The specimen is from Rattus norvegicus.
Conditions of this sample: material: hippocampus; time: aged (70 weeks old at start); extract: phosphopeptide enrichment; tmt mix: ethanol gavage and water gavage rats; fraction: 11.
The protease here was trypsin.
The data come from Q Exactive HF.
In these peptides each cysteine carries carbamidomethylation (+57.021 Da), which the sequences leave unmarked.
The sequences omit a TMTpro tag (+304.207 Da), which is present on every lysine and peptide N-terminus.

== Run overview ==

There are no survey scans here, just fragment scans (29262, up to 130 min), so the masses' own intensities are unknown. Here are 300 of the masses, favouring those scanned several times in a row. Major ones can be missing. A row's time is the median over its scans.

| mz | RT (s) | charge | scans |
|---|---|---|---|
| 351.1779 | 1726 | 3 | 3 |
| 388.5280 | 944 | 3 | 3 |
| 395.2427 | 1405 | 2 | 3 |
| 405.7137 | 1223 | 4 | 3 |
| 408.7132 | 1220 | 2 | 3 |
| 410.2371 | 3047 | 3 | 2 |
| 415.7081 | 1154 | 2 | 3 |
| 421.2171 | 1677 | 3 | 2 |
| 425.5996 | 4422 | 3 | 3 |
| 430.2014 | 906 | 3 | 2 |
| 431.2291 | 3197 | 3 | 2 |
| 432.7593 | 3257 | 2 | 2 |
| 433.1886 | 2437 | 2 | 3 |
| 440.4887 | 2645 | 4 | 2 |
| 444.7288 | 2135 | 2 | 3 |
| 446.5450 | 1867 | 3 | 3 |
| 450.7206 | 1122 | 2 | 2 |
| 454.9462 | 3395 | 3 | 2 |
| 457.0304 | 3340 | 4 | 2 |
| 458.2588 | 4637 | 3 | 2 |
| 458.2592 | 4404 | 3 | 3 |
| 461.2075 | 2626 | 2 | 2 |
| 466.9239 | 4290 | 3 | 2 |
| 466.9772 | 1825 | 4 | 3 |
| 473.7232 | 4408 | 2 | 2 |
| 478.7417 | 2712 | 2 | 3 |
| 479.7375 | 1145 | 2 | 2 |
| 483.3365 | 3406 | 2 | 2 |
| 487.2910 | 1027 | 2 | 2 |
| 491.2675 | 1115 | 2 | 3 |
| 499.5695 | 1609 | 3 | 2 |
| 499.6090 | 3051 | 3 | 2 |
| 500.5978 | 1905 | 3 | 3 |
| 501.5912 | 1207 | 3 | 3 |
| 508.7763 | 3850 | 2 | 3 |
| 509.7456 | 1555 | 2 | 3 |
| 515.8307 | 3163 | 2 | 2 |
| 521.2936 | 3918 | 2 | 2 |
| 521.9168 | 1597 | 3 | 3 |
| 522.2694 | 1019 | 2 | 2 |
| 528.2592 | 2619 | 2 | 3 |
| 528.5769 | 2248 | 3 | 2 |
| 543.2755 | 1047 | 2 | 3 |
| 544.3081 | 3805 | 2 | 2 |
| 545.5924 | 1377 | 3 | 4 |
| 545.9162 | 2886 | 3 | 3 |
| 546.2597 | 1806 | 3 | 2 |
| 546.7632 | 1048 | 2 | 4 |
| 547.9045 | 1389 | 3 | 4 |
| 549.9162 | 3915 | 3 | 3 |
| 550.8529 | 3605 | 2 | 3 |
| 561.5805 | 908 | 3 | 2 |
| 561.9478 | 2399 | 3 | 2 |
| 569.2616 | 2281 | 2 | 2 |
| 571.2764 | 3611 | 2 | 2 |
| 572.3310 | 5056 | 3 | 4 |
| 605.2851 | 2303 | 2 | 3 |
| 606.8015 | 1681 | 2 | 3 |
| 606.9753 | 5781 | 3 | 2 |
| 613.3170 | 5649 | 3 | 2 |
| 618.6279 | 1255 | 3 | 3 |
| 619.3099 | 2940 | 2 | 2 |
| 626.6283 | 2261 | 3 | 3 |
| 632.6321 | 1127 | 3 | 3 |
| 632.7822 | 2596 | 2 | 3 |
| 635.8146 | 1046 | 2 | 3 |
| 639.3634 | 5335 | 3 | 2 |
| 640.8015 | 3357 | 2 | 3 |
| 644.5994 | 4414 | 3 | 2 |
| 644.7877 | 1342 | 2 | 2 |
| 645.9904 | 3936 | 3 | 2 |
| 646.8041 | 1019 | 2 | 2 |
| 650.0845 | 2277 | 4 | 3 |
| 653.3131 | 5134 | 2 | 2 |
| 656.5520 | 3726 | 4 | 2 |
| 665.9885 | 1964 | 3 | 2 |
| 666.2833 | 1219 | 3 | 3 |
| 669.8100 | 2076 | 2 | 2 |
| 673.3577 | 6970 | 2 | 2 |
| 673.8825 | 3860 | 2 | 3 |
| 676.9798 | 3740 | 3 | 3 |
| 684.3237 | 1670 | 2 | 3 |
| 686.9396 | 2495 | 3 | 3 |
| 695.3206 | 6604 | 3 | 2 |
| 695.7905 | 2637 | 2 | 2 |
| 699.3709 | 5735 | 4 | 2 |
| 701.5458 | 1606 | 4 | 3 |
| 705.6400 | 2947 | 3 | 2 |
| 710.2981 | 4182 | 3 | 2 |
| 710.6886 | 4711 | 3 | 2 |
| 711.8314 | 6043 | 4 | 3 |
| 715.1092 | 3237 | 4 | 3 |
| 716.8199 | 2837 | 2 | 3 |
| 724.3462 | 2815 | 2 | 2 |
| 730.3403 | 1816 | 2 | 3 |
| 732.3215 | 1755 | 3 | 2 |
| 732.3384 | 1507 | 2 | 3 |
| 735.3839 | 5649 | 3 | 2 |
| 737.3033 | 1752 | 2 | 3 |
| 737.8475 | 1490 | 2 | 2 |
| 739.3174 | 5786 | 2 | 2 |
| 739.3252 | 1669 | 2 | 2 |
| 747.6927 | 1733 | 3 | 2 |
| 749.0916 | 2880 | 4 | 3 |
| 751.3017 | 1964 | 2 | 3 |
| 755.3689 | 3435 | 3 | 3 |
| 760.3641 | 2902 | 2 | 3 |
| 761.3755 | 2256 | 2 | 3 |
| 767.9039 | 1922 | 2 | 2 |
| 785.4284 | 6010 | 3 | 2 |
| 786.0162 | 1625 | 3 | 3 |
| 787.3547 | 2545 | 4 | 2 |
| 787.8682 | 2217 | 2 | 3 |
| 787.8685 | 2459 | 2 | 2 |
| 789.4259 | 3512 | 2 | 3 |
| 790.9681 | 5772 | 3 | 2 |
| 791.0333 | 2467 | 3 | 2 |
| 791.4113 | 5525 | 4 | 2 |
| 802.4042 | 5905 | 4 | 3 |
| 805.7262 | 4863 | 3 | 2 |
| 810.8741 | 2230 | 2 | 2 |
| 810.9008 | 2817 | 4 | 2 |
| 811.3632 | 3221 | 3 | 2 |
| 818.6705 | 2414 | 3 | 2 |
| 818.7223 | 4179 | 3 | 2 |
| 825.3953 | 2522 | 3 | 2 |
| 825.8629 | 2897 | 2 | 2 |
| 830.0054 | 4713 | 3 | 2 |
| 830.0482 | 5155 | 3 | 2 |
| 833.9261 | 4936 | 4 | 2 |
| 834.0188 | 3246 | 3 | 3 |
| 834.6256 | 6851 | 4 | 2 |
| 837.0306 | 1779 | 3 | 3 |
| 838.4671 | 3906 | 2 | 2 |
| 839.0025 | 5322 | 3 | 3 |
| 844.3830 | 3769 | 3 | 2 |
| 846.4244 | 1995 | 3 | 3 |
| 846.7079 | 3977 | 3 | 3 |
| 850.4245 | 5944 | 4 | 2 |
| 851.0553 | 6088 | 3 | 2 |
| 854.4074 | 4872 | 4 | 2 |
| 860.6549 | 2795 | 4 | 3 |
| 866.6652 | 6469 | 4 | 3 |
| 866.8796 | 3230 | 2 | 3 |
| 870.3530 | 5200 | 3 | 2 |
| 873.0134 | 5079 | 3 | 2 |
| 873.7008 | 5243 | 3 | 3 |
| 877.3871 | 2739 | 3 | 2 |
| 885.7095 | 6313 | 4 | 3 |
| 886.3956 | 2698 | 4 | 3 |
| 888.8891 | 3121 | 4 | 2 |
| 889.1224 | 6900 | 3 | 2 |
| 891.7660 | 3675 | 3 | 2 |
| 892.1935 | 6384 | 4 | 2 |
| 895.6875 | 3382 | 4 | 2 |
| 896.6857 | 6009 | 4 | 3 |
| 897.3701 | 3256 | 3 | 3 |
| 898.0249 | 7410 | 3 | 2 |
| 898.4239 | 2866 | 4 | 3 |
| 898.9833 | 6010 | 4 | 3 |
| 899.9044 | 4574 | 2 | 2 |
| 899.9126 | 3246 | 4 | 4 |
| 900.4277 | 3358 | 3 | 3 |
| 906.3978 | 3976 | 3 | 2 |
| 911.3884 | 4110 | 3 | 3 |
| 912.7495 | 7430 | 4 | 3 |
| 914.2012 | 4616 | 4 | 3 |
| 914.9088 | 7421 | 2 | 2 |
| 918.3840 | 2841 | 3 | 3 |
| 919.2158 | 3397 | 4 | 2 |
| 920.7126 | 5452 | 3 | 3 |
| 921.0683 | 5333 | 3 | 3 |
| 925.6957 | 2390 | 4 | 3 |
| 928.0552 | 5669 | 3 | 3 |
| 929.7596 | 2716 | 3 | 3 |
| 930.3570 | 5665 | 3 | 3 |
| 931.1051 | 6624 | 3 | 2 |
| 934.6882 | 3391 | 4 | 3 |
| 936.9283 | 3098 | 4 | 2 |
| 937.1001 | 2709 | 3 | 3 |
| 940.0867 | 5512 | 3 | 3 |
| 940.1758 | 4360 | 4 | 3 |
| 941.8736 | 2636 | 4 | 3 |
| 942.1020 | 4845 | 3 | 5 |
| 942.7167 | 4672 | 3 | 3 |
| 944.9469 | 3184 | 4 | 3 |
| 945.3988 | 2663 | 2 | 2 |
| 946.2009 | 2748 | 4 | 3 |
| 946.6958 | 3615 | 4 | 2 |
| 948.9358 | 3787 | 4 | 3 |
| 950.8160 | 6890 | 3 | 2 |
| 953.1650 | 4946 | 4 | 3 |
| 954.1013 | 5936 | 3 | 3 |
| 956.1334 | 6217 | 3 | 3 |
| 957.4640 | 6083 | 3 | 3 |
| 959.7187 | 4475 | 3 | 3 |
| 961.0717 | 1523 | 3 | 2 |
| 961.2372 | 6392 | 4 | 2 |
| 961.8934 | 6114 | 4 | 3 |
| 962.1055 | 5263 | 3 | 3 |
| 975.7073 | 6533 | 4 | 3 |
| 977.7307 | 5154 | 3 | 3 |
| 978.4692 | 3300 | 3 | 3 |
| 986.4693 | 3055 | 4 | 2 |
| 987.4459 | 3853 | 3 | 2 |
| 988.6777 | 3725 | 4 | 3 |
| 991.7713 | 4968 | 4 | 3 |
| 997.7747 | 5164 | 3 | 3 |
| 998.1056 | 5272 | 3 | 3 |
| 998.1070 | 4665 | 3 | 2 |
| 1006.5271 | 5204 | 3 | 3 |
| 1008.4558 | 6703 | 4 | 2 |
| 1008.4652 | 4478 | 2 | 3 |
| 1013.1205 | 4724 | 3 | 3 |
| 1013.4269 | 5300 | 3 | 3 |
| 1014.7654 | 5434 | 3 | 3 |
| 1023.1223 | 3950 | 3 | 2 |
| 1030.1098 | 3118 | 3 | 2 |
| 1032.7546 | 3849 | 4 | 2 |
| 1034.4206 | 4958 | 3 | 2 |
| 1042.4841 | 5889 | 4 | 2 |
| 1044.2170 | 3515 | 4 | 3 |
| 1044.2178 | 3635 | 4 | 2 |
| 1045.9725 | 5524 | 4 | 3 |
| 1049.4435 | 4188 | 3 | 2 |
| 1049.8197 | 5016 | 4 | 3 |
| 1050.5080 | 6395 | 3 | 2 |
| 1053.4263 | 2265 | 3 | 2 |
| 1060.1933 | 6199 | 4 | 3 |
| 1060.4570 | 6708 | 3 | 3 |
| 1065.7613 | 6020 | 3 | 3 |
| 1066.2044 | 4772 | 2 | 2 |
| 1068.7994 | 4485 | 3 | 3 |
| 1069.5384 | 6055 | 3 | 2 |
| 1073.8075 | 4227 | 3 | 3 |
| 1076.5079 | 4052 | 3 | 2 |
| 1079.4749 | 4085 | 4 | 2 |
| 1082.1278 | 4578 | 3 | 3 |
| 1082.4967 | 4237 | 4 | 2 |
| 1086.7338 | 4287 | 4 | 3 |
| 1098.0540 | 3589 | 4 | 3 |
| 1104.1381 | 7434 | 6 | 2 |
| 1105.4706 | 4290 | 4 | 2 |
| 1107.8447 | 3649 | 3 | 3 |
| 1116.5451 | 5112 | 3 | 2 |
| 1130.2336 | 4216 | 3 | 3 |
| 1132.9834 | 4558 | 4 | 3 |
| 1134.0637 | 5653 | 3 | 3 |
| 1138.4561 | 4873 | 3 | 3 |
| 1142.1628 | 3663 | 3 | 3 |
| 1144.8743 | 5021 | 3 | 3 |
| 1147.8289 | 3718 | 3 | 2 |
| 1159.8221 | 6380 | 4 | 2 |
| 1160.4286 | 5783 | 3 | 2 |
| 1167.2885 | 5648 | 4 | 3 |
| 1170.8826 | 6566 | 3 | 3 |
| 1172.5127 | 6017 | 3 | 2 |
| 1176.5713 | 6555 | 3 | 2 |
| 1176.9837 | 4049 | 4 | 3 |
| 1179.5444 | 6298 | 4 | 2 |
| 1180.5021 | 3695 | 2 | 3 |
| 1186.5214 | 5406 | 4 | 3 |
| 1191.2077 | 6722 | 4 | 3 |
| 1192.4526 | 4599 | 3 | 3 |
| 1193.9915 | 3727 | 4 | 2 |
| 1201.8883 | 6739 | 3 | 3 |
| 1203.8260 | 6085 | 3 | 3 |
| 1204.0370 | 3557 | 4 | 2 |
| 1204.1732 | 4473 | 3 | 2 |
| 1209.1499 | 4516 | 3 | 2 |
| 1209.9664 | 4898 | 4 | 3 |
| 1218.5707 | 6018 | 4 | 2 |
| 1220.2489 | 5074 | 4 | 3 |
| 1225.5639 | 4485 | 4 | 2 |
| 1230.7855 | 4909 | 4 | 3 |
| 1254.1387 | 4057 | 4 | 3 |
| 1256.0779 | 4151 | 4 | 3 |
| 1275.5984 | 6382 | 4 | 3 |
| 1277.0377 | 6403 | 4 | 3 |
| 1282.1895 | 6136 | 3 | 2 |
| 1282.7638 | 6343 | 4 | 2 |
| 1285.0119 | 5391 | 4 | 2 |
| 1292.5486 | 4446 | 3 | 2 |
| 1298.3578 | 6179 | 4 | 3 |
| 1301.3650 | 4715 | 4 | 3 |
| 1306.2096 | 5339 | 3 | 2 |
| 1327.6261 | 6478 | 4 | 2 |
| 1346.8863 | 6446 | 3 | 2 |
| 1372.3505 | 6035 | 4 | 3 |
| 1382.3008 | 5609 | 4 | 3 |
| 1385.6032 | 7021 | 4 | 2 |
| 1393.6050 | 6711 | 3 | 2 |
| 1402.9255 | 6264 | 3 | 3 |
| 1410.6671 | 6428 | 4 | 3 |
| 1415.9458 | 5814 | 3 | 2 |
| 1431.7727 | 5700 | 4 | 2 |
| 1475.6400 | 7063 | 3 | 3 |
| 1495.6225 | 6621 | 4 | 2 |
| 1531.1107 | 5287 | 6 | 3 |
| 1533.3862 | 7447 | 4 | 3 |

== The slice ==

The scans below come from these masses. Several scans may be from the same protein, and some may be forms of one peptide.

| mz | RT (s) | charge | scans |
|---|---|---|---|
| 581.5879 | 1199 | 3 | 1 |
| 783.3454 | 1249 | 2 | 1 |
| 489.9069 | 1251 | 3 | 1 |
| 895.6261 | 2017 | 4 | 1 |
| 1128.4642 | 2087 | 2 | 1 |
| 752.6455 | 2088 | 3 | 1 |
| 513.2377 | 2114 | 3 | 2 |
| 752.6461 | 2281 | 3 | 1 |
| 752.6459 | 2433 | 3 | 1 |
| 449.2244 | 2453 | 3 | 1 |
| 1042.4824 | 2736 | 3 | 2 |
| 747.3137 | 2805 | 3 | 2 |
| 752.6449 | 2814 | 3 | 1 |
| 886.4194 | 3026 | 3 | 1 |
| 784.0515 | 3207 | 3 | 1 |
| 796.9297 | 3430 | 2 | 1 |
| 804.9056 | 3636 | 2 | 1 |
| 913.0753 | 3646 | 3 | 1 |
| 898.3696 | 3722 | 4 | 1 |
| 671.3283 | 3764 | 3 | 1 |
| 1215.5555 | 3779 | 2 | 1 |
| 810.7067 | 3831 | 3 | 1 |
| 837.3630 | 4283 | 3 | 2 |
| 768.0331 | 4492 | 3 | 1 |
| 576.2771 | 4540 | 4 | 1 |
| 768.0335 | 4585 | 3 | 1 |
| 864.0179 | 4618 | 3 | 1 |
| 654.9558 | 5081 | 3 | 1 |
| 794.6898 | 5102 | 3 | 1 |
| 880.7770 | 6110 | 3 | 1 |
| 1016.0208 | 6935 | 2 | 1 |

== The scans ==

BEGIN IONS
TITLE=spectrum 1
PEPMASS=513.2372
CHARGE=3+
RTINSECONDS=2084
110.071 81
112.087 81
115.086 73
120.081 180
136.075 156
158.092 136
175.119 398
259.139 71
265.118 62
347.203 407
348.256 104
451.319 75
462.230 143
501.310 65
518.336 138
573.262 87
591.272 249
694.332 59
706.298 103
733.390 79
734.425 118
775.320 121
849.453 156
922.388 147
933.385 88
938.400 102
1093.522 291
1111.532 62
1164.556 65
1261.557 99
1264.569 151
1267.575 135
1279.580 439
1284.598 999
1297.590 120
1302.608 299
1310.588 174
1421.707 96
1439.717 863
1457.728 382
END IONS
Fragment assignments:
175.119  y1
347.203  y3
462.230  y4
591.272  y5
706.298  y6
518.336  b2
158.092  y1-NH3
259.139  y2-NH3
573.262  y5-H2O
775.320  y7-H3PO4
922.388  y8-H3PO4
501.310  b2-NH3
734.425  b4-H3PO4
849.453  b5-H3PO4
1093.522  b7-H3PO4
1164.556  b8-H3PO4
112.087  imm R-NH3
120.081  imm F
Potential peptides:
1. GRFS(ph)DEDATR, 0.99
Source protein: Double cortin and calcium/calmodulin-dependent protein kinase-like 1, isoform CRA_a (Dcamkl1, A6JVF5)

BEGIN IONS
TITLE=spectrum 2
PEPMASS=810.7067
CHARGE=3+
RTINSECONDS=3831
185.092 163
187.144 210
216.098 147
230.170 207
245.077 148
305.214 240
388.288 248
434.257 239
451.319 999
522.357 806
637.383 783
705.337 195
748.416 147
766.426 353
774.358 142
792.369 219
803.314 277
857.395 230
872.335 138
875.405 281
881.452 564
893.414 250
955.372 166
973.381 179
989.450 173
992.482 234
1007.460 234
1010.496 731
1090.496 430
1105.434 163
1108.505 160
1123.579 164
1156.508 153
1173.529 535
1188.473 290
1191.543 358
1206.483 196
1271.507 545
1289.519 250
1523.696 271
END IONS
Fragment assignments:
451.319  y1
522.357  y2
637.383  y3
766.426  y4
881.452  y5
1010.496  y6
1123.579  y7
434.257  b1
803.314  b4
1105.434  b7
1206.483  b8
748.416  y4-H2O
992.482  y6-H2O
705.337  b4-H3PO4
792.369  b5-H3PO4
872.335  b5-H2O
893.414  b6-H3PO4
973.381  b6-H2O
1007.460  b7-H3PO4
1108.505  b8-H3PO4
1188.473  b8-H2O
1289.519  b9-H2O
216.098  TN internal
245.077  ED internal
305.214  tag ion
Potential peptides:
1. ES(ph)SDSTNTTIEDEDAK, 0.60
2. ESS(ph)DSTNTTIEDEDAK, 0.40
Localization is not certain.
Source protein: Calcium/calmodulin-dependent protein kinase type II subunit beta (Camk2b, P08413)

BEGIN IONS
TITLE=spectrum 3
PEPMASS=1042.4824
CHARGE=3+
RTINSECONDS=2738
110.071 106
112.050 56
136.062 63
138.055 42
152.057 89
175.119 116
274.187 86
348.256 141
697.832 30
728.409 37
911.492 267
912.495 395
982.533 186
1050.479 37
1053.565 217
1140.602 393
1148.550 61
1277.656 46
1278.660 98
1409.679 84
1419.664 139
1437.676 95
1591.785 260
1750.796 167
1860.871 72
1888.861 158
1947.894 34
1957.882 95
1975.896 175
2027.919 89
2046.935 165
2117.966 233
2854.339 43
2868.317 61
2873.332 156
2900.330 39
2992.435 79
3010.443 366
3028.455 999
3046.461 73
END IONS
Fragment assignments:
175.119  y1
274.187  y2
911.492  y8
982.533  y9
1053.565  y10
1140.602  y11
1277.656  y12
1148.550  b8-H3PO4
1437.676  b11-H3PO4
1750.796  b14-H3PO4
110.071  imm H
Potential peptides:
1. SRDES(ph)ASETSTPSEHSAAPSPQVEVR, 0.25
2. S(ph)RDESASETSTPSEHSAAPSPQVEVR, 0.20
3. SRDESAS(ph)ETSTPSEHSAAPSPQVEVR, 0.20
4. SRDESASETST(ph)PSEHSAAPSPQVEVR, 0.10
5. another sequence or form, 0.25
Localization is not certain.
Source protein: Unconventional myosin-XVIIIa (Myo18a, D3ZFD0), if the peptide is right

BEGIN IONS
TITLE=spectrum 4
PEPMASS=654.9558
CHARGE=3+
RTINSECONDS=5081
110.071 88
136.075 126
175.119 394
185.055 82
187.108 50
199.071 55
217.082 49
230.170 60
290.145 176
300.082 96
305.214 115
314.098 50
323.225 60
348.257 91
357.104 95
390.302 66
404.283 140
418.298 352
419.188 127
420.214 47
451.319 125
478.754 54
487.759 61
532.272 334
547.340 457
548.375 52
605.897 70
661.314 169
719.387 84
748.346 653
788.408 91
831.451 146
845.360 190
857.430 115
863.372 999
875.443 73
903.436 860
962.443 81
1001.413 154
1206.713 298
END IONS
Fragment assignments:
175.119  y1
290.145  y2
419.188  y3
532.272  y4
661.314  y5
748.346  y6
863.372  y7
962.443  y8
418.298  b1
547.340  b2
719.387  b4
1001.413  b6
845.360  y7-H2O
788.408  b5-H3PO4
903.436  b6-H3PO4
390.302  a1
199.071  SE-H2O internal
217.082  SE internal
305.214  tag ion
Potential peptides:
1. LEGDS(ph)DVDSELEDR, 0.99
Source protein: Unconventional myosin-XVIIIa (Myo18a, D3ZFD0)

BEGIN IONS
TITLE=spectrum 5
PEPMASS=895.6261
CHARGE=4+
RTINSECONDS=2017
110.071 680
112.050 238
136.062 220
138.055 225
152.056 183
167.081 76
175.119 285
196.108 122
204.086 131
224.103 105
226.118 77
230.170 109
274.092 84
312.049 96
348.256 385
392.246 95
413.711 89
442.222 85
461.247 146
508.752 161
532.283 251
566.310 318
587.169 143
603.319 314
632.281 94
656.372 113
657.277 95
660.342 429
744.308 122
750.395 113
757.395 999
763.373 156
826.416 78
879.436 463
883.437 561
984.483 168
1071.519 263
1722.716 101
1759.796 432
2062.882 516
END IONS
Fragment assignments:
175.119  y1
461.247  y4
532.283  y5
603.319  y6
660.342  y7
757.395  y8
392.246  b1
566.310  b3
750.395  b5
879.436  b6
508.752  b7(2+)
632.281  b9(2+)
1759.796  b13
2062.882  b16
826.416  y9-H3PO4
413.711  y9-H3PO4(2+)
883.437  y10-H3PO4
442.222  y10-H3PO4(2+)
984.483  y11-H3PO4
1071.519  y12-H3PO4
1722.716  y18-H3PO4
226.118  PQ internal
110.071  imm H
Potential peptides:
1. SSSPSEHSCPQRDGMDTSCSTGS(ph)PGAATANR, 0.99
Source protein: Sphingosine 1-phosphate receptor 5 (S1pr5, Q9JKM5)

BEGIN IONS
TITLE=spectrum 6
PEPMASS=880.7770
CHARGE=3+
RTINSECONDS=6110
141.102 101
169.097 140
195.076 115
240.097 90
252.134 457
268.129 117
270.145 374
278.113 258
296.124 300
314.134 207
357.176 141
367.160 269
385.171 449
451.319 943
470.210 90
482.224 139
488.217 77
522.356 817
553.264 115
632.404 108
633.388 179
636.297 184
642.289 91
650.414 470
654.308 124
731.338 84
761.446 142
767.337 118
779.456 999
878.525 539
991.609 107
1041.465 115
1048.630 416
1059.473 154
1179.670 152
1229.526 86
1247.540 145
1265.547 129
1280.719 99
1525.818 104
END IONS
Fragment assignments:
451.319  y1
522.356  y2
650.414  y3
779.456  y4
878.525  y5
991.609  y6
1048.630  y7
1179.670  y8
1280.719  y9
1525.818  y12
632.404  y3-H2O
633.388  y3-NH3
761.446  y4-H2O
357.176  VEQ internal
Potential peptides:
1. PAT(ph)MSTAASGTTMGLVEQAK, 0.40
2. PATMS(ph)TAASGTTMGLVEQAK, 0.35
3. PATMST(ph)AASGTTMGLVEQAK, 0.15
Localization is not certain.
Source protein: Calcium/calmodulin-dependent protein kinase type II subunit beta (Camk2b, P08413)

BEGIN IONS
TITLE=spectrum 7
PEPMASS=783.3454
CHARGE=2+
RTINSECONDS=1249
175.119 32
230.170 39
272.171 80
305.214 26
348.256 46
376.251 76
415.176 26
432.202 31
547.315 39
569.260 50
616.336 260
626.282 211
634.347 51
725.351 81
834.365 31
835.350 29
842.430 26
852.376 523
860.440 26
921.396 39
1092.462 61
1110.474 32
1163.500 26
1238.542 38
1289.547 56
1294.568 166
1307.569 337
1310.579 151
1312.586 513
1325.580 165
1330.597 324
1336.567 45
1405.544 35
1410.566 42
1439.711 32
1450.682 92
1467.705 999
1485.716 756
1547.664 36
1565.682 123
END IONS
Fragment assignments:
175.119  y1
272.171  y2
432.202  y3
569.260  y4
626.282  y5
852.376  y7
376.251  b1
547.315  b3
415.176  y3-NH3
834.365  y7-H2O
835.350  y7-NH3
921.396  y8-H3PO4
1092.462  y10-H3PO4
616.336  b4-H3PO4
842.430  b6-H3PO4
348.256  a1
1565.682  p
305.214  tag ion
Potential peptides:
1. AGNS(ph)PEGHCPR, 0.99
Source protein: Selenocysteine-specific elongation factor (Eefsec, A0A8I6AN39)

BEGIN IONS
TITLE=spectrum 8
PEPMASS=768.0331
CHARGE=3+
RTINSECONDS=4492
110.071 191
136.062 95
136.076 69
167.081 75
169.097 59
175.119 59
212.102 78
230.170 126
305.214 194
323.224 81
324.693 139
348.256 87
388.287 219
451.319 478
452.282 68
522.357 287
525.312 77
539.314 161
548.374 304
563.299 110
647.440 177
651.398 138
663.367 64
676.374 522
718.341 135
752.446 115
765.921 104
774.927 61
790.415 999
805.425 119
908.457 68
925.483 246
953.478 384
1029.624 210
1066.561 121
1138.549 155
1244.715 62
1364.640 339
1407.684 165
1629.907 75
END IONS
Fragment assignments:
451.319  y1
522.357  y2
651.398  y3
752.446  y4
452.282  b1
539.314  b2
676.374  b3
790.415  b4
953.478  b5
1066.561  b6
1138.549  y8-H3PO4
925.483  a5
110.071  imm H
136.076  imm Y
305.214  tag ion
Potential peptides:
1. FSHNYLSDS(ph)DTEAK, 0.60
2. FSHNYLS(ph)DSDTEAK, 0.35
Localization is not certain.
Source protein: Unconventional myosin-XVIIIa (Myo18a, D3ZFD0)

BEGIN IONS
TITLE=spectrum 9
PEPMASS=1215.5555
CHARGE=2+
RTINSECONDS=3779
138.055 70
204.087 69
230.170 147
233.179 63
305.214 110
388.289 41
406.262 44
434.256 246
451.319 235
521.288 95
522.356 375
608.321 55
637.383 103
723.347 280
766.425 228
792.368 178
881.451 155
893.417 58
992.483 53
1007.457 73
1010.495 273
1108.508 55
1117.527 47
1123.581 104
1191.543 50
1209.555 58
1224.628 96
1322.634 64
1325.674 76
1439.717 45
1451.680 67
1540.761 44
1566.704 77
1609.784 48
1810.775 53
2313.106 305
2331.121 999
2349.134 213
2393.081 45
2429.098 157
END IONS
Fragment assignments:
451.319  y1
522.356  y2
637.383  y3
766.425  y4
881.451  y5
1010.495  y6
1123.581  y7
1224.628  y8
1325.674  y9
1439.717  y10
1540.761  y11
434.256  b1
521.288  b2
608.321  b3
723.347  b4
992.483  y6-H2O
1609.784  y12-H3PO4
792.368  b5-H3PO4
893.417  b6-H3PO4
1007.457  b7-H3PO4
1108.508  b8-H3PO4
1209.555  b9-H3PO4
1322.634  b10-H3PO4
1451.680  b11-H3PO4
1566.704  b12-H3PO4
1810.775  b14-H3PO4
406.262  a1
305.214  tag ion
Potential peptides:
1. ESSDS(ph)TNTTIEDEDAK, 0.95
Source protein: Calcium/calmodulin-dependent protein kinase type II subunit beta (Camk2b, P08413)

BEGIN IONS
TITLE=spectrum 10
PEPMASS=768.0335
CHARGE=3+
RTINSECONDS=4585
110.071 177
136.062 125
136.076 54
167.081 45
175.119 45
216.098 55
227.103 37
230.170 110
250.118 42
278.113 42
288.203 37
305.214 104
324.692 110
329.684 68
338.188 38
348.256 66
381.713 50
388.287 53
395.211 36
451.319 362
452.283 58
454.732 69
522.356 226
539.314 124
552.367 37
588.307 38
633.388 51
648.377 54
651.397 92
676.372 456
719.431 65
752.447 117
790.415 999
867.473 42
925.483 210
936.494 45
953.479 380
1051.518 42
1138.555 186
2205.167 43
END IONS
Fragment assignments:
451.319  y1
522.356  y2
651.397  y3
752.447  y4
867.473  y5
452.283  b1
539.314  b2
676.372  b3
790.415  b4
953.479  b5
633.388  y3-H2O
936.494  y6-H3PO4
1051.518  y7-H3PO4
1138.555  y8-H3PO4
329.684  b3-H2O(2+)
648.377  a3
925.483  a5
250.118  NY-CO internal
278.113  NY internal
110.071  imm H
136.076  imm Y
305.214  tag ion
Potential peptides:
1. FSHNYLSDS(ph)DTEAK, 0.90
2. FSHNYLS(ph)DSDTEAK, 0.05
Localization is not certain.
Source protein: Unconventional myosin-XVIIIa (Myo18a, D3ZFD0)

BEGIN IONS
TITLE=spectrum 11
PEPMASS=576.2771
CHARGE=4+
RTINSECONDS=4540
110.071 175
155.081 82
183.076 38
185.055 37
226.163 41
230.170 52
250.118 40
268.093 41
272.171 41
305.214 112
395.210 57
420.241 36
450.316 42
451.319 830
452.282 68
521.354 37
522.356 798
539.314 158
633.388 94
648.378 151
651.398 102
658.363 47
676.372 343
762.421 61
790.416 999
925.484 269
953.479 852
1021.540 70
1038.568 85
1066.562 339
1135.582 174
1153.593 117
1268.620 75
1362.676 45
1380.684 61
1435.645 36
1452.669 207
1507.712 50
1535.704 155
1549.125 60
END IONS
Same neutral mass as scan 10, at another charge. Shared peaks include scan 10's b1, b2, b3, b4, b5, y1, y2 and y3.
Fragment assignments:
451.319  y1
226.163  y1(2+)
522.356  y2
651.398  y3
452.282  b1
539.314  b2
676.372  b3
790.416  b4
953.479  b5
1066.562  b6
1153.593  b7
1268.620  b8
633.388  y3-H2O
658.363  b3-H2O
1135.582  b7-H2O
1452.669  b10-H3PO4
648.378  a3
762.421  a4
925.484  a5
1038.568  a6
110.071  imm H
305.214  tag ion
Potential peptides:
1. FSHNYLSDS(ph)DTEAK, 0.90
2. FSHNYLSDSDT(ph)EAK, 0.10
Localization is not certain.
Source protein: Unconventional myosin-XVIIIa (Myo18a, D3ZFD0)

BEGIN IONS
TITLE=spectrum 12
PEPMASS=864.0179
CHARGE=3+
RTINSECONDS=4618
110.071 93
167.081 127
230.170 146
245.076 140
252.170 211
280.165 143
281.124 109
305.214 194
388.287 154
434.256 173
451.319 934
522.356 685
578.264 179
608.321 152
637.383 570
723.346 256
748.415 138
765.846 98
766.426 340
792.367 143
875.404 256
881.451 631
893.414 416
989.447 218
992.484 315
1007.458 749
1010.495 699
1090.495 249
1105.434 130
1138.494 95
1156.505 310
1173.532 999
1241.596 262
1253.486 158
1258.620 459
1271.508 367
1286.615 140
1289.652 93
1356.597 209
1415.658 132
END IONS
Compared with scan 9, this peptide measures about 159.94 Da heavier. The peaks in common include scan 9's b3, b4, y1, y2, y3, y4, y5 and y6.
Fragment assignments:
451.319  y1
522.356  y2
637.383  y3
766.426  y4
881.451  y5
1010.495  y6
434.256  b1
608.321  b3
723.346  b4
1105.434  b7
748.415  y4-H2O
992.484  y6-H2O
792.367  b5-H3PO4
893.414  b6-H3PO4
1007.458  b7-H3PO4
245.076  ED internal
305.214  tag ion
Potential peptides:
1. ESSDS(ph)TNT(ph)T(ph)IEDEDAK, 0.85
2. ESSDST(ph)NT(ph)T(ph)IEDEDAK, 0.15
Localization is not certain.
Source protein: Calcium/calmodulin-dependent protein kinase type II subunit beta (Camk2b, P08413)

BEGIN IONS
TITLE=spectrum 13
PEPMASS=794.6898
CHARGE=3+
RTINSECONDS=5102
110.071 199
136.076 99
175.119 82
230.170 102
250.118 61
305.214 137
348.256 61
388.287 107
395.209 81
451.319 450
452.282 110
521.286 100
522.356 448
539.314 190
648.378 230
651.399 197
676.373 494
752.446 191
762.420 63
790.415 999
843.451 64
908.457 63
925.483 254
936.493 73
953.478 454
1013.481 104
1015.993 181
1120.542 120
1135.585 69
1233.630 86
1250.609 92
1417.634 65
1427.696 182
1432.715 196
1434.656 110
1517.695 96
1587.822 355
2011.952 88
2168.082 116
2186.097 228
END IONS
Against scan 11, this peptide measures about 79.97 Da heavier. The peaks in common include scan 11's b1, b2, b3, b4, b5, y1, y2 and y3.
Fragment assignments:
451.319  y1
522.356  y2
651.399  y3
752.446  y4
452.282  b1
539.314  b2
676.373  b3
790.415  b4
953.478  b5
936.493  y6-H3PO4
1135.585  b7-H3PO4
1250.609  b8-H3PO4
648.378  a3
762.420  a4
925.483  a5
110.071  imm H
136.076  imm Y
305.214  tag ion
Potential peptides:
1. FSHNYLS(ph)DS(ph)DTEAK, 0.99
Source protein: Unconventional myosin-XVIIIa (Myo18a, D3ZFD0)

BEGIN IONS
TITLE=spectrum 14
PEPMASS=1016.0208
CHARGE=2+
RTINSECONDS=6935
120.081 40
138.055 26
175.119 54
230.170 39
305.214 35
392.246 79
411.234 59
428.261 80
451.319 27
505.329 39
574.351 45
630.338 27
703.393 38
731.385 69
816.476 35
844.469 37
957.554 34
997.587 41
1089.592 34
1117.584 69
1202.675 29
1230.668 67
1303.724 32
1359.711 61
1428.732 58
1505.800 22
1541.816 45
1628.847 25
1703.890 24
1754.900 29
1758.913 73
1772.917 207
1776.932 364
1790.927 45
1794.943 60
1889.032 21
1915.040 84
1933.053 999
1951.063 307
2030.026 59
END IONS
Fragment assignments:
175.119  y1
428.261  y4
630.338  y6
731.385  y7
844.469  y8
957.554  y9
1117.584  y10
1230.668  y11
1359.711  y12
392.246  b1
505.329  b2
411.234  y4-NH3
1428.732  y13-H3PO4
1541.816  y14-H3PO4
574.351  b3-H3PO4
703.393  b4-H3PO4
816.476  b5-H3PO4
1089.592  b7-H3PO4
1202.675  b8-H3PO4
1303.724  b9-H3PO4
1505.800  b11-H3PO4
305.214  tag ion
Potential peptides:
1. SLS(ph)ELCLITMAPGVR, 0.99
Source protein: Pleckstrin homology domain-containing family G member 5 (Plekhg5, Q6RFZ7)

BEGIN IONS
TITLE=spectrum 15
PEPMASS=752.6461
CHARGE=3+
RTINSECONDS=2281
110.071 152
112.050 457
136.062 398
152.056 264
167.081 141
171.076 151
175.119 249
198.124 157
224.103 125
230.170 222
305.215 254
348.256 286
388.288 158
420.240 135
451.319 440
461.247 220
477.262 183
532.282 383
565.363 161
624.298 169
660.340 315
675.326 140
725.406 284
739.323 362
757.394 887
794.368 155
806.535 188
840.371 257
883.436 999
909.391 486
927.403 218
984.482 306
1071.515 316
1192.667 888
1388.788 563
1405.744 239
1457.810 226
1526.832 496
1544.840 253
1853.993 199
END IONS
Relative to scan 5, the neutral mass is about 1323.56 Da lighter. Shared peaks include scan 5's y1, y4, y5, y7 and y8. Shifted by that mass: that scan's b16 to 739.323 (b4 here).
Fragment assignments:
175.119  y1
461.247  y4
532.282  y5
660.340  y7
757.394  y8
420.240  b1
477.262  b2
624.298  b3
739.323  b4
840.371  b5
927.403  b6
883.436  y10-H3PO4
984.482  y11-H3PO4
1071.515  y12-H3PO4
675.326  b4-CH4SO
909.391  b6-H2O
305.215  tag ion
Potential peptides:
1. DGM(ox)DTSCSTGS(ph)PGAATANR, 0.99
Source protein: Sphingosine 1-phosphate receptor 5 (S1pr5, Q9JKM5)

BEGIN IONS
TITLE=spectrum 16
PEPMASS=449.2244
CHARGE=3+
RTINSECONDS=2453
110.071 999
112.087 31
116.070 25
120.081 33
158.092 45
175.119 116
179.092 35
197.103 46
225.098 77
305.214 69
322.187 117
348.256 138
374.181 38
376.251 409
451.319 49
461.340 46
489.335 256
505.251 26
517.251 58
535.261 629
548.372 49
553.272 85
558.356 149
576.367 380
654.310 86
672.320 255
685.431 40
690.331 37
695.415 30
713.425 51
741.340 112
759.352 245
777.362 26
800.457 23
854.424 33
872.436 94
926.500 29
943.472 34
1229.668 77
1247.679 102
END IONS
Fragment assignments:
175.119  y1
322.187  y2
376.251  b1
489.335  b2
576.367  b3
713.425  b4
800.457  b5
158.092  y1-NH3
535.261  y5-H3PO4
672.320  y6-H3PO4
759.352  y7-H3PO4
872.436  y8-H3PO4
558.356  b3-H2O
695.415  b4-H2O
926.500  b7-H3PO4
348.256  a1
461.340  a2
548.372  a3
685.431  a4
197.103  SH-CO internal
225.098  SH internal
110.071  imm H
112.087  imm R-NH3
120.081  imm F
305.214  tag ion
Potential peptides:
1. AISHSGS(ph)FR, 0.95
Source protein: Neuron navigator 3 (Nav3, A0A8I6ANV3)

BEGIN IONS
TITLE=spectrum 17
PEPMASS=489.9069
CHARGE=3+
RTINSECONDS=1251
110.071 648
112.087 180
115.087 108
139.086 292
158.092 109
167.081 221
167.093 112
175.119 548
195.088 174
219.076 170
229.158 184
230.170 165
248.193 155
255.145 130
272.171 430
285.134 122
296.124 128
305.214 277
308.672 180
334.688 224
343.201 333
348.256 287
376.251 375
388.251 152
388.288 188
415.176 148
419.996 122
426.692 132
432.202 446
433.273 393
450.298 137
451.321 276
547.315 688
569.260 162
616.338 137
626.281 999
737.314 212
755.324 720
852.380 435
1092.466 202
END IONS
Against scan 7, the neutral mass is about 97.98 Da lighter. Shared peaks include scan 7's b1, b3, y1, y2, y3, y4, y5 and y7.
Fragment assignments:
175.119  y1
272.171  y2
432.202  y3
569.260  y4
285.134  y4(2+)
626.281  y5
755.324  y6
852.380  y7
426.692  y7(2+)
1092.466  y10
376.251  b1
433.273  b2
547.315  b3
616.338  b4
158.092  y1-NH3
255.145  y2-NH3
415.176  y3-NH3
737.314  y6-H2O
348.256  a1
139.086  S(-h2o)P-CO internal
167.081  S(-h2o)P internal
167.093  GH-CO internal
195.088  GH internal
296.124  S(-h2o)PE internal
110.071  imm H
112.087  imm R-NH3
305.214  tag ion
Potential peptides:
1. AGNS(-h2o)PEGHCPR, 0.90
Source protein: Selenocysteine-specific elongation factor (Eefsec, A0A8I6AN39)

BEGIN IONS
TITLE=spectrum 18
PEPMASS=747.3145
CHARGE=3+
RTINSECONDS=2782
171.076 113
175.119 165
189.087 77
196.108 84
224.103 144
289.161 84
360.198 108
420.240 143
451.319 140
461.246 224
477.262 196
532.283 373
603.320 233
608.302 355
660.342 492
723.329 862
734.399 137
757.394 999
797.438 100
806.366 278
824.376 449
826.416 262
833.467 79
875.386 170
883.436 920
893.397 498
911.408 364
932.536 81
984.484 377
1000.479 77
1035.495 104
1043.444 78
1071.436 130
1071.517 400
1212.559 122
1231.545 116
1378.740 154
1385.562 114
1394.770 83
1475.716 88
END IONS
Compared with scan 15, the neutral mass is about 15.99 Da lighter. Shared peaks include scan 15's b1, b2, y1, y4, y5, y7 and y8. Moved by the same mass: that scan's b3 to 608.302, b4 to 723.329, b5 to 824.376, b6 to 911.408.
Fragment assignments:
175.119  y1
289.161  y2
360.198  y3
461.246  y4
532.283  y5
603.320  y6
660.342  y7
757.394  y8
420.240  b1
477.262  b2
608.302  b3
723.329  b4
824.376  b5
911.408  b6
1071.436  b7
826.416  y9-H3PO4
883.436  y10-H3PO4
984.484  y11-H3PO4
1071.517  y12-H3PO4
1231.545  y13-H3PO4
806.366  b5-H2O
893.397  b6-H2O
1385.562  b11-H3PO4
1043.444  a7
171.076  TS-H2O internal
189.087  TS internal
Potential peptides:
1. DGMDTSCSTGS(ph)PGAATANR, 0.99
Source protein: Sphingosine 1-phosphate receptor 5 (S1pr5, Q9JKM5)

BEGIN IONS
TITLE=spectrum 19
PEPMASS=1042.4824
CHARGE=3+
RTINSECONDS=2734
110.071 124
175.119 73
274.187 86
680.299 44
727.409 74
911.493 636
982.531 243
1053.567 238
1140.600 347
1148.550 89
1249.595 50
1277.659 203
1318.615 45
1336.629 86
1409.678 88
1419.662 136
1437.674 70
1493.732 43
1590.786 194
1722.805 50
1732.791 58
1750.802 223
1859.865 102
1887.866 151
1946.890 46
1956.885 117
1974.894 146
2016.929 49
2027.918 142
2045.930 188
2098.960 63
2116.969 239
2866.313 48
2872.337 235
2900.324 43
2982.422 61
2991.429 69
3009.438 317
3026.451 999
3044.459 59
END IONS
Fragment assignments:
175.119  y1
274.187  y2
727.409  y6
911.493  y8
982.531  y9
1053.567  y10
1140.600  y11
1277.659  y12
1493.732  y14
1590.786  y15
1318.615  y25-H3PO4(2+)
1148.550  b8-H3PO4
1249.595  b9-H3PO4
1336.629  b10-H3PO4
1437.674  b11-H3PO4
1750.802  b14-H3PO4
1887.866  b15-H3PO4
1974.894  b16-H3PO4
2045.930  b17-H3PO4
2116.969  b18-H3PO4
110.071  imm H
Potential peptides:
1. SRDES(ph)ASETSTPSEHSAAPSPQVEVR, 0.30
2. S(ph)RDESASETSTPSEHSAAPSPQVEVR, 0.25
3. SRDESAS(ph)ETSTPSEHSAAPSPQVEVR, 0.20
4. SRDESASETST(ph)PSEHSAAPSPQVEVR, 0.10
5. another sequence or form, 0.15
Localization is not certain.
Source protein: Unconventional myosin-XVIIIa (Myo18a, D3ZFD0)

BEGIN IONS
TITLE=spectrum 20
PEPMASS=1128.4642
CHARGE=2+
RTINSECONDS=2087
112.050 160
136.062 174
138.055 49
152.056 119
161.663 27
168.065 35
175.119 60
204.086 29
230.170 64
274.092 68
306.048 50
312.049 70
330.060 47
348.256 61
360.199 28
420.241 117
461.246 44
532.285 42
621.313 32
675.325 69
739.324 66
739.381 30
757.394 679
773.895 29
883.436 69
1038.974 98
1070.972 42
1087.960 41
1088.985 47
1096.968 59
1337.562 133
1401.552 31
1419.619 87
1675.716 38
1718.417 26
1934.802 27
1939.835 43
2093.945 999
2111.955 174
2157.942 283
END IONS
Same neutral mass as scan 15, at another charge, but 3 min earlier. Shared peaks include that scan's b1, b4, y1, y4, y5 and y8.
Fragment assignments:
175.119  y1
360.199  y3
461.246  y4
532.285  y5
757.394  y8
420.241  b1
739.324  b4
739.381  y8-H2O
883.436  y10-H3PO4
1419.619  y15-H3PO4
675.325  b4-CH4SO
1401.552  b11-H3PO4
Potential peptides:
1. DGM(ox)DTSCSTGS(ph)PGAATANR, 0.85
2. another sequence or form, 0.15
Source protein: Sphingosine 1-phosphate receptor 5 (S1pr5, Q9JKM5)

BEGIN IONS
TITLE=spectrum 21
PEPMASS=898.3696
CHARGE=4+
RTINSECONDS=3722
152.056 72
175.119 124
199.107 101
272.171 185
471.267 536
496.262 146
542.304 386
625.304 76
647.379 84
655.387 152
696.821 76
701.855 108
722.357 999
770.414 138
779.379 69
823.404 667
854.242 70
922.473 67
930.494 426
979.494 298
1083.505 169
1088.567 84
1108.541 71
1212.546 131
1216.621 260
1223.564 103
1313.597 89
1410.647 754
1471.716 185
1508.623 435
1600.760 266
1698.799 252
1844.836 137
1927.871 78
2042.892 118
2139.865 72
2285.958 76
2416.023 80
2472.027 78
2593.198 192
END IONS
Fragment assignments:
175.119  y1
272.171  y2
496.262  y4
625.304  y5
722.357  y6
823.404  y7
922.473  y8
979.494  y9
1108.541  y10
1223.564  y11
647.379  b3
930.494  b6
1088.567  b8
1216.621  b9
701.855  b10(2+)
1471.716  b11-H3PO4
1600.760  b12-H3PO4
1844.836  b14-H3PO4
199.107  TP internal
Potential peptides:
1. ARDPADGTQWS(ph)EEDT(ph)DEDEGVTPESHPR, 0.99
Source protein: Nucleolar protein 1 (Nop2, D4ACW1)

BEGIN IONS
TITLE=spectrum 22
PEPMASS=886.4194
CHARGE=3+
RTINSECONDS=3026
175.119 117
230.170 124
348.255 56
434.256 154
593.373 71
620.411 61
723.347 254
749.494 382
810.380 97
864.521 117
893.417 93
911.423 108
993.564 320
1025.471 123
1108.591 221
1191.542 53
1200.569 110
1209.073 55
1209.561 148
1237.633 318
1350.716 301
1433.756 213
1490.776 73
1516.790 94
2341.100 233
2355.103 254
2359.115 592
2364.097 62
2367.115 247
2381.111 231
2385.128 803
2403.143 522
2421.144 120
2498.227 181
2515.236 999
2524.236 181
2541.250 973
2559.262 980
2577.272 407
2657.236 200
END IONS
Compared with scan 9, this peptide measures about 227.14 Da heavier. Recurring here: that scan's b1 and b4. Shifted by that mass: that scan's y2 to 749.494 (y4 here), y3 to 864.521 (y5 here), y4 to 993.564 (y6 here), y5 to 1108.591 (y7 here), y6 to 1237.633 (y8 here).
Fragment assignments:
175.119  y1
749.494  y4
864.521  y5
993.564  y6
1108.591  y7
1237.633  y8
1350.716  y9
434.256  b1
723.347  b4
810.380  b5
911.423  b6
1025.471  b7
1433.756  y10-H3PO4
893.417  b6-H2O
1209.561  b9-H3PO4
2657.236  p
Potential peptides:
1. ESSDSTNTT(ph)IEDEDAKAR, 0.90
2. ESSDSTNT(ph)TIEDEDAKAR, 0.10
Localization is not certain.
Source protein: Calcium/calmodulin-dependent protein kinase type II subunit beta (Camk2b, P08413)

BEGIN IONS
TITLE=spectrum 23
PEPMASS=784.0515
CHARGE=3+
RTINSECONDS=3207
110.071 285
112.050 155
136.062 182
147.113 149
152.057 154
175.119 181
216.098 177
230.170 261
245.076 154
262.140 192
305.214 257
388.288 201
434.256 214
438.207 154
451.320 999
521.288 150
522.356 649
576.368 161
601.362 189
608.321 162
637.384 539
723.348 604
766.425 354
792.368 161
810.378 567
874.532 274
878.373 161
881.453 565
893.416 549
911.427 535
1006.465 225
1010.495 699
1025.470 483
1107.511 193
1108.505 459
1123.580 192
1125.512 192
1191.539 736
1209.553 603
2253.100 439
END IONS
Relative to scan 9, this peptide measures about 79.96 Da lighter. The peaks in common include scan 9's b4, y1, y2, y3, y4, y5, y6 and y7.
Fragment assignments:
451.320  y1
522.356  y2
637.384  y3
766.425  y4
881.453  y5
1010.495  y6
1123.580  y7
434.256  b1
521.288  b2
608.321  b3
723.348  b4
810.378  b5
911.427  b6
1025.470  b7
792.368  b5-H2O
893.416  b6-H2O
1108.505  b8-H2O
1209.553  b9-H2O
216.098  TN internal
245.076  ED internal
305.214  tag ion
Potential peptides:
1. ESSDSTNTTIEDEDAK, 0.99
Source protein: Calcium/calmodulin-dependent protein kinase type II subunit beta (Camk2b, P08413)

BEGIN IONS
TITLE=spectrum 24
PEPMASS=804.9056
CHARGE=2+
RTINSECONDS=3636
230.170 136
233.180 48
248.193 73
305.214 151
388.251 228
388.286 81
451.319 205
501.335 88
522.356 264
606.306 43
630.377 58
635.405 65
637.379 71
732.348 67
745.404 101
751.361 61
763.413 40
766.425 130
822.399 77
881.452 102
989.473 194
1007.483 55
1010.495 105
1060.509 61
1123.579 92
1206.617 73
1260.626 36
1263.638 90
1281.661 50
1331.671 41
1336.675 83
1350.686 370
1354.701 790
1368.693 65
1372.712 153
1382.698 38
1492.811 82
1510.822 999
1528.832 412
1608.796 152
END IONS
Compared with scan 9, this peptide measures about 821.30 Da lighter. The peaks in common include scan 9's y1, y2, y3, y4, y5, y6 and y7.
Fragment assignments:
451.319  y1
522.356  y2
637.379  y3
766.425  y4
881.452  y5
1010.495  y6
1123.579  y7
501.335  b2-H3PO4
630.377  b3-H3PO4
745.404  b4-H3PO4
989.473  b6-H3PO4
1060.509  b7-H3PO4
1608.796  p
305.214  tag ion
Potential peptides:
1. T(ph)IEDEDAK, 0.99
Source protein: Calcium/calmodulin-dependent protein kinase type II subunit beta (Camk2b, P08413)

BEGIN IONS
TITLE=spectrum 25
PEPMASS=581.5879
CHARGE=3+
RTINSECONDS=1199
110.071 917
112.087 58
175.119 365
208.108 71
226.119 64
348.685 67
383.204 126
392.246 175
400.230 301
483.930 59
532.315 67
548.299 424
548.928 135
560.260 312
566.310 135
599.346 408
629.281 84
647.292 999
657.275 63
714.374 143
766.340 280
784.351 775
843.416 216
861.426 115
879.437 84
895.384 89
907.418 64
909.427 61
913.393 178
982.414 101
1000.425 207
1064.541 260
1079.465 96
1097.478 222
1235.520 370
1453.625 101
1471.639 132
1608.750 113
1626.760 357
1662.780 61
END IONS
Fragment assignments:
175.119  y1
400.230  y3
560.260  y4
647.292  y5
784.351  y6
913.393  y7
1000.425  y8
1097.478  y9
392.246  b1
383.204  y3-NH3
629.281  y5-H2O
766.340  y6-H2O
895.384  y7-H2O
982.414  y8-H2O
1079.465  y9-H2O
548.299  b3-H3PO4
861.426  b6-H3PO4
548.928  p-H3PO4(3+)
226.119  PQ internal
110.071  imm H
112.087  imm R-NH3
Potential peptides:
1. SSS(ph)PSEHSCPQR, 0.75
2. SS(ph)SPSEHSCPQR, 0.20
Localization is not certain.
Source protein: Sphingosine 1-phosphate receptor 5 (S1pr5, Q9JKM5)

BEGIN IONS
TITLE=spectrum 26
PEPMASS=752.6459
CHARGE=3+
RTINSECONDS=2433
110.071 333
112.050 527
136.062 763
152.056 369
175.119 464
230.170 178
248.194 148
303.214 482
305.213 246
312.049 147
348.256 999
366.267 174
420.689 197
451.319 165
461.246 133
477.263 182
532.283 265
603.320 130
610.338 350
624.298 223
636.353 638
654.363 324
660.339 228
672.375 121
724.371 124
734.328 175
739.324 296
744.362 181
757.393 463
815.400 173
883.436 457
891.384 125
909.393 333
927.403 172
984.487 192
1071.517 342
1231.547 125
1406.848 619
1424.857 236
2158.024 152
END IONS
Same precursor as scan 15, but 3 min later. Recurring here: scan 15's b3, b4, b6, y1, y4, y5, y7 and y8.
Fragment assignments:
175.119  y1
461.246  y4
532.283  y5
603.320  y6
660.339  y7
757.393  y8
477.263  b2
624.298  b3
739.324  b4
927.403  b6
883.436  y10-H3PO4
984.487  y11-H3PO4
1071.517  y12-H3PO4
1231.547  y13-H3PO4
909.393  b6-H2O
305.213  tag ion
Potential peptides:
1. DGM(ox)DTSCSTGS(ph)PGAATANR, 0.99
Source protein: Sphingosine 1-phosphate receptor 5 (S1pr5, Q9JKM5)

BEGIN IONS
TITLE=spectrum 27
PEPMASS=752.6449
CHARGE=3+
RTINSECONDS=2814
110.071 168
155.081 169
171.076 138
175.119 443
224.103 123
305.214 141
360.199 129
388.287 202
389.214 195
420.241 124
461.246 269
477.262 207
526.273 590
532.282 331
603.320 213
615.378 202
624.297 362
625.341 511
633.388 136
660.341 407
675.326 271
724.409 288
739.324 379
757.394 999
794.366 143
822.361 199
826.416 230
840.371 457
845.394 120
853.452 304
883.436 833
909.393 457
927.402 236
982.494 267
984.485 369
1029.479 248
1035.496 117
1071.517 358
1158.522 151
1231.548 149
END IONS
The same neutral mass as scan 20, in a different charge state, but 12 min later. The peaks in common include scan 20's b1, b4, y1, y3, y4, y5 and y8.
Fragment assignments:
175.119  y1
360.199  y3
461.246  y4
532.282  y5
603.320  y6
660.341  y7
757.394  y8
420.241  b1
477.262  b2
624.297  b3
739.324  b4
840.371  b5
927.402  b6
826.416  y9-H3PO4
883.436  y10-H3PO4
984.485  y11-H3PO4
1071.517  y12-H3PO4
1231.548  y13-H3PO4
675.326  b4-CH4SO
822.361  b5-H2O
909.393  b6-H2O
155.081  PG internal
305.214  tag ion
Potential peptides:
1. DGM(ox)DTSCSTGS(ph)PGAATANR, 0.99
Source protein: Sphingosine 1-phosphate receptor 5 (S1pr5, Q9JKM5)

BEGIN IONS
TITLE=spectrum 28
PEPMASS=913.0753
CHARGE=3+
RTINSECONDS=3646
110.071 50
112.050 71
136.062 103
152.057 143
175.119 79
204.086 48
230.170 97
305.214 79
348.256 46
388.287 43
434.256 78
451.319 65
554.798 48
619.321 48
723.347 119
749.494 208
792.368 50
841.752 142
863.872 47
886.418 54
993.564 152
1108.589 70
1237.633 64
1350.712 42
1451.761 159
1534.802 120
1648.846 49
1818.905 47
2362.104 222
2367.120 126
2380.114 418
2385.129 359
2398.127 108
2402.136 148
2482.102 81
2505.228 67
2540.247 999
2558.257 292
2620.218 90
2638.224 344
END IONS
Compared with scan 22, the neutral mass is about 79.97 Da heavier. Recurring here: scan 22's b1, b4, y1, y4, y6, y7, y8 and y9.
Fragment assignments:
175.119  y1
749.494  y4
993.564  y6
1108.589  y7
554.798  y7(2+)
1237.633  y8
619.321  y8(2+)
1350.712  y9
1451.761  y10
434.256  b1
723.347  b4
1534.802  y11-H3PO4
1648.846  y12-H3PO4
792.368  b5-H3PO4
305.214  tag ion
Potential peptides:
1. ESSDS(ph)TNT(ph)TIEDEDAKAR, 0.70
2. ESSDST(ph)NT(ph)TIEDEDAKAR, 0.10
3. ESSDS(ph)T(ph)NTTIEDEDAKAR, 0.05
4. another sequence or form, 0.15
Localization is not certain.
Source protein: Calcium/calmodulin-dependent protein kinase type II subunit beta (Camk2b, P08413)

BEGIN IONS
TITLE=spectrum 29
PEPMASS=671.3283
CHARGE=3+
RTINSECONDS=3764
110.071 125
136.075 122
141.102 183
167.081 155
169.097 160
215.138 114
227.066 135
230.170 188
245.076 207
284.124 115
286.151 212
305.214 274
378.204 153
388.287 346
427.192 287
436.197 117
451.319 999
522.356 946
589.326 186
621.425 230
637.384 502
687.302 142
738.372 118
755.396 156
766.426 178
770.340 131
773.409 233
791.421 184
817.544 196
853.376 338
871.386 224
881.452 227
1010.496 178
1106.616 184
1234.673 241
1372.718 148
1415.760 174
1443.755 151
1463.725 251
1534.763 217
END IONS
Relative to scan 24, the neutral mass is about 403.17 Da heavier. Shared peaks include scan 24's y1, y2, y3, y4, y5 and y6.
Fragment assignments:
451.319  y1
522.356  y2
637.384  y3
766.426  y4
881.452  y5
1010.496  y6
687.302  b3
589.326  b3-H3PO4
770.340  b4-H2O
791.421  b5-H3PO4
871.386  b5-H2O
215.138  TI internal
227.066  ED-H2O internal
245.076  ED internal
305.214  tag ion
Potential peptides:
1. S(ph)TNTTIEDEDAK, 0.55
2. ST(ph)NTTIEDEDAK, 0.45
Localization is not certain.
Source protein: Calcium/calmodulin-dependent protein kinase type II subunit beta (Camk2b, P08413)

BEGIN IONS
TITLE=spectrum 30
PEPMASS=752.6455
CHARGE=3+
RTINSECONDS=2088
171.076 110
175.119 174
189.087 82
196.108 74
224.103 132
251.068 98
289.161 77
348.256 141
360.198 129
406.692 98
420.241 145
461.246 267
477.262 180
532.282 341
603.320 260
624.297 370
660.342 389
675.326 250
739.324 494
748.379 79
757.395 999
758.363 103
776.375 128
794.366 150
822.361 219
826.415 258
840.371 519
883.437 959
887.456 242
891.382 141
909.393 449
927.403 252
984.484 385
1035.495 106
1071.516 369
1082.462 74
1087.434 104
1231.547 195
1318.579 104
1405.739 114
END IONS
The same neutral mass as scan 20, at another charge and at about the same time. Recurring here: scan 20's b1, b4, y1, y3, y4, y5 and y8.
Fragment assignments:
175.119  y1
289.161  y2
360.198  y3
461.246  y4
532.282  y5
603.320  y6
660.342  y7
757.395  y8
1082.462  y11
420.241  b1
477.262  b2
624.297  b3
739.324  b4
840.371  b5
927.403  b6
1087.434  b7
826.415  y9-H3PO4
883.437  y10-H3PO4
984.484  y11-H3PO4
1071.516  y12-H3PO4
1231.547  y13-H3PO4
1318.579  y14-H3PO4
675.326  b4-CH4SO
776.375  b5-CH4SO
822.361  b5-H2O
909.393  b6-H2O
171.076  TS-H2O internal
189.087  TS internal
Potential peptides:
1. DGM(ox)DTSCSTGS(ph)PGAATANR, 0.99
Source protein: Sphingosine 1-phosphate receptor 5 (S1pr5, Q9JKM5)

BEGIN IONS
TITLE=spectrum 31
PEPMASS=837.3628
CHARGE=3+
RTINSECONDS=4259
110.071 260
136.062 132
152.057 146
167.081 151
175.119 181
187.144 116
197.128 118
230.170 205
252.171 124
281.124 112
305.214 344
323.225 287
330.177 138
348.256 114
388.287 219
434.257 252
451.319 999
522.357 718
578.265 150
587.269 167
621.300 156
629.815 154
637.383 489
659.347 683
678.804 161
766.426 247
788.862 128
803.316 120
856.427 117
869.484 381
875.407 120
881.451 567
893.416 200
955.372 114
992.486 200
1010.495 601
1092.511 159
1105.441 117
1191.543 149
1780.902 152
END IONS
Fragment assignments:
451.319  y1
522.357  y2
637.383  y3
766.426  y4
881.451  y5
1010.495  y6
434.257  b1
803.316  b4
1105.441  b7
992.486  y6-H2O
893.416  b6-H3PO4
305.214  tag ion
Potential peptides:
1. ES(ph)SDSTNT(ph)TIEDEDAK, 0.30
2. ES(ph)SDSTNTT(ph)IEDEDAK, 0.25
3. ESS(ph)DSTNT(ph)TIEDEDAK, 0.20
4. ESS(ph)DSTNTT(ph)IEDEDAK, 0.20
Localization is not certain.
Source protein: Calcium/calmodulin-dependent protein kinase type II subunit beta (Camk2b, P08413)

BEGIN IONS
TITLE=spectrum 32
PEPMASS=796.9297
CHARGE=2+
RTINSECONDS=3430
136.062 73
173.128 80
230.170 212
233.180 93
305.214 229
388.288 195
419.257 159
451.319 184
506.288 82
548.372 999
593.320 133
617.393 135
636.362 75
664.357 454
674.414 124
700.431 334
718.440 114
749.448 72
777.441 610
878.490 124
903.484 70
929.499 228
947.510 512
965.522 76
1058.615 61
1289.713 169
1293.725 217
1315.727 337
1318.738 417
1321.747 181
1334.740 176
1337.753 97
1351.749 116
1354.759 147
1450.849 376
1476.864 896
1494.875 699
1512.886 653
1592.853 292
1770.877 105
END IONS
Fragment assignments:
451.319  y1
548.372  y2
929.499  y5
419.257  b1
506.288  b2
593.320  b3
664.357  b4
777.441  b5
878.490  b6
617.393  y3-H3PO4
718.440  y4-H3PO4
947.510  b7-H3PO4
636.362  a4
749.448  a5
1592.853  p
305.214  tag ion
Potential peptides:
1. NSSAITS(ph)PK, 0.99
Source protein: Calcium/calmodulin-dependent protein kinase type II subunit beta (Camk2b, P08413)

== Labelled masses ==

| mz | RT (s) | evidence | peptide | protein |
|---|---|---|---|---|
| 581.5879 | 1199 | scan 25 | SSS(ph)PSEHSCPQR (site uncertain) | S1pr5 |
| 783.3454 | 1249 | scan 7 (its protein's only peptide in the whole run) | AGNS(ph)PEGHCPR | Eefsec (rests on one peptide) |
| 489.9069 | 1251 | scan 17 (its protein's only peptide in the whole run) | AGNS(-h2o)PEGHCPR | Eefsec (rests on one peptide) |
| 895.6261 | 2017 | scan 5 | SSSPSEHSCPQRDGMDTSCSTGS(ph)PGAATANR | S1pr5 |
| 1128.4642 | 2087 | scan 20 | DGM(ox)DTSCSTGS(ph)PGAATANR | S1pr5 |
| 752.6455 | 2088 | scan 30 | DGM(ox)DTSCSTGS(ph)PGAATANR | S1pr5 |
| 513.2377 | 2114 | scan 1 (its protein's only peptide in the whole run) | GRFS(ph)DEDATR | Dcamkl1 (rests on one peptide) |
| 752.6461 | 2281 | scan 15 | DGM(ox)DTSCSTGS(ph)PGAATANR | S1pr5 |
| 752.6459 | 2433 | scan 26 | DGM(ox)DTSCSTGS(ph)PGAATANR | S1pr5 |
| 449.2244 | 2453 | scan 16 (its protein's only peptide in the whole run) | AISHSGS(ph)FR | Nav3 (rests on one peptide) |
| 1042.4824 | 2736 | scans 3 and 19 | SRDES(ph)ASETSTPSEHSAAPSPQVEVR (site uncertain) | Myo18a |
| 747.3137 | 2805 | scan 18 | DGMDTSCSTGS(ph)PGAATANR | S1pr5 |
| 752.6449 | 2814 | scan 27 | DGM(ox)DTSCSTGS(ph)PGAATANR | S1pr5 |
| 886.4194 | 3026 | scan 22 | ESSDSTNTT(ph)IEDEDAKAR (site uncertain) | Camk2b |
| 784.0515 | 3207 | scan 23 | ESSDSTNTTIEDEDAK | Camk2b |
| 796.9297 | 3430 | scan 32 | NSSAITS(ph)PK | Camk2b |
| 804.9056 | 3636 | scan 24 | T(ph)IEDEDAK | Camk2b |
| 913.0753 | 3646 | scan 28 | ESSDS(ph)TNT(ph)TIEDEDAKAR (site uncertain) | Camk2b |
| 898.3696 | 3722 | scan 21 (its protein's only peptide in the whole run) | ARDPADGTQWS(ph)EEDT(ph)DEDEGVTPESHPR | Nop2 (rests on one peptide) |
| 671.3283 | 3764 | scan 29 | S(ph)TNTTIEDEDAK (site uncertain) | Camk2b |
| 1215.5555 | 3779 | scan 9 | ESSDS(ph)TNTTIEDEDAK | Camk2b |
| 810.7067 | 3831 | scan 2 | ES(ph)SDSTNTTIEDEDAK (site uncertain) | Camk2b |
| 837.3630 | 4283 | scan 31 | ES(ph)SDSTNT(ph)TIEDEDAK (site uncertain) | Camk2b |
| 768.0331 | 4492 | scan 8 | FSHNYLSDS(ph)DTEAK (site uncertain) | Myo18a |
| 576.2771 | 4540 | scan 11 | FSHNYLSDS(ph)DTEAK (site uncertain) | Myo18a |
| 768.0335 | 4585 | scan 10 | FSHNYLSDS(ph)DTEAK (site uncertain) | Myo18a |
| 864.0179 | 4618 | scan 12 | ESSDS(ph)TNT(ph)T(ph)IEDEDAK (site uncertain) | Camk2b |
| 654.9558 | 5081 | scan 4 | LEGDS(ph)DVDSELEDR | Myo18a |
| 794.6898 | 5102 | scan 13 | FSHNYLS(ph)DS(ph)DTEAK | Myo18a |
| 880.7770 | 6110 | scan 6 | PAT(ph)MSTAASGTTMGLVEQAK (site uncertain) | Camk2b |
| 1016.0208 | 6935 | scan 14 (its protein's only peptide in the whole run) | SLS(ph)ELCLITMAPGVR | Plekhg5 (rests on one peptide) |

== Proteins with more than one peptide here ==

- Scans 2, 6, 9, 12, 22, 23, 24, 28, 29, 31 and 32: 6 peptides of Calcium/calmodulin-dependent protein kinase type II subunit beta (Camk2b, P08413). These scans cover residues 323-342, 361-369 and 393-410 of its 542 residues.
- Scans 4, 8, 10, 11, 13 and 19: 3 peptides of Unconventional myosin-XVIIIa (Myo18a, D3ZFD0). These scans cover residues 145-170, 1956-1969 and 2025-2038 of its 2044 residues. Scan 3 may belong here too.
- Scans 5, 15, 18, 20, 25, 26, 27 and 30: 3 peptides of Sphingosine 1-phosphate receptor 5 (S1pr5, Q9JKM5). These scans cover residues 362-392 of its 400 residues.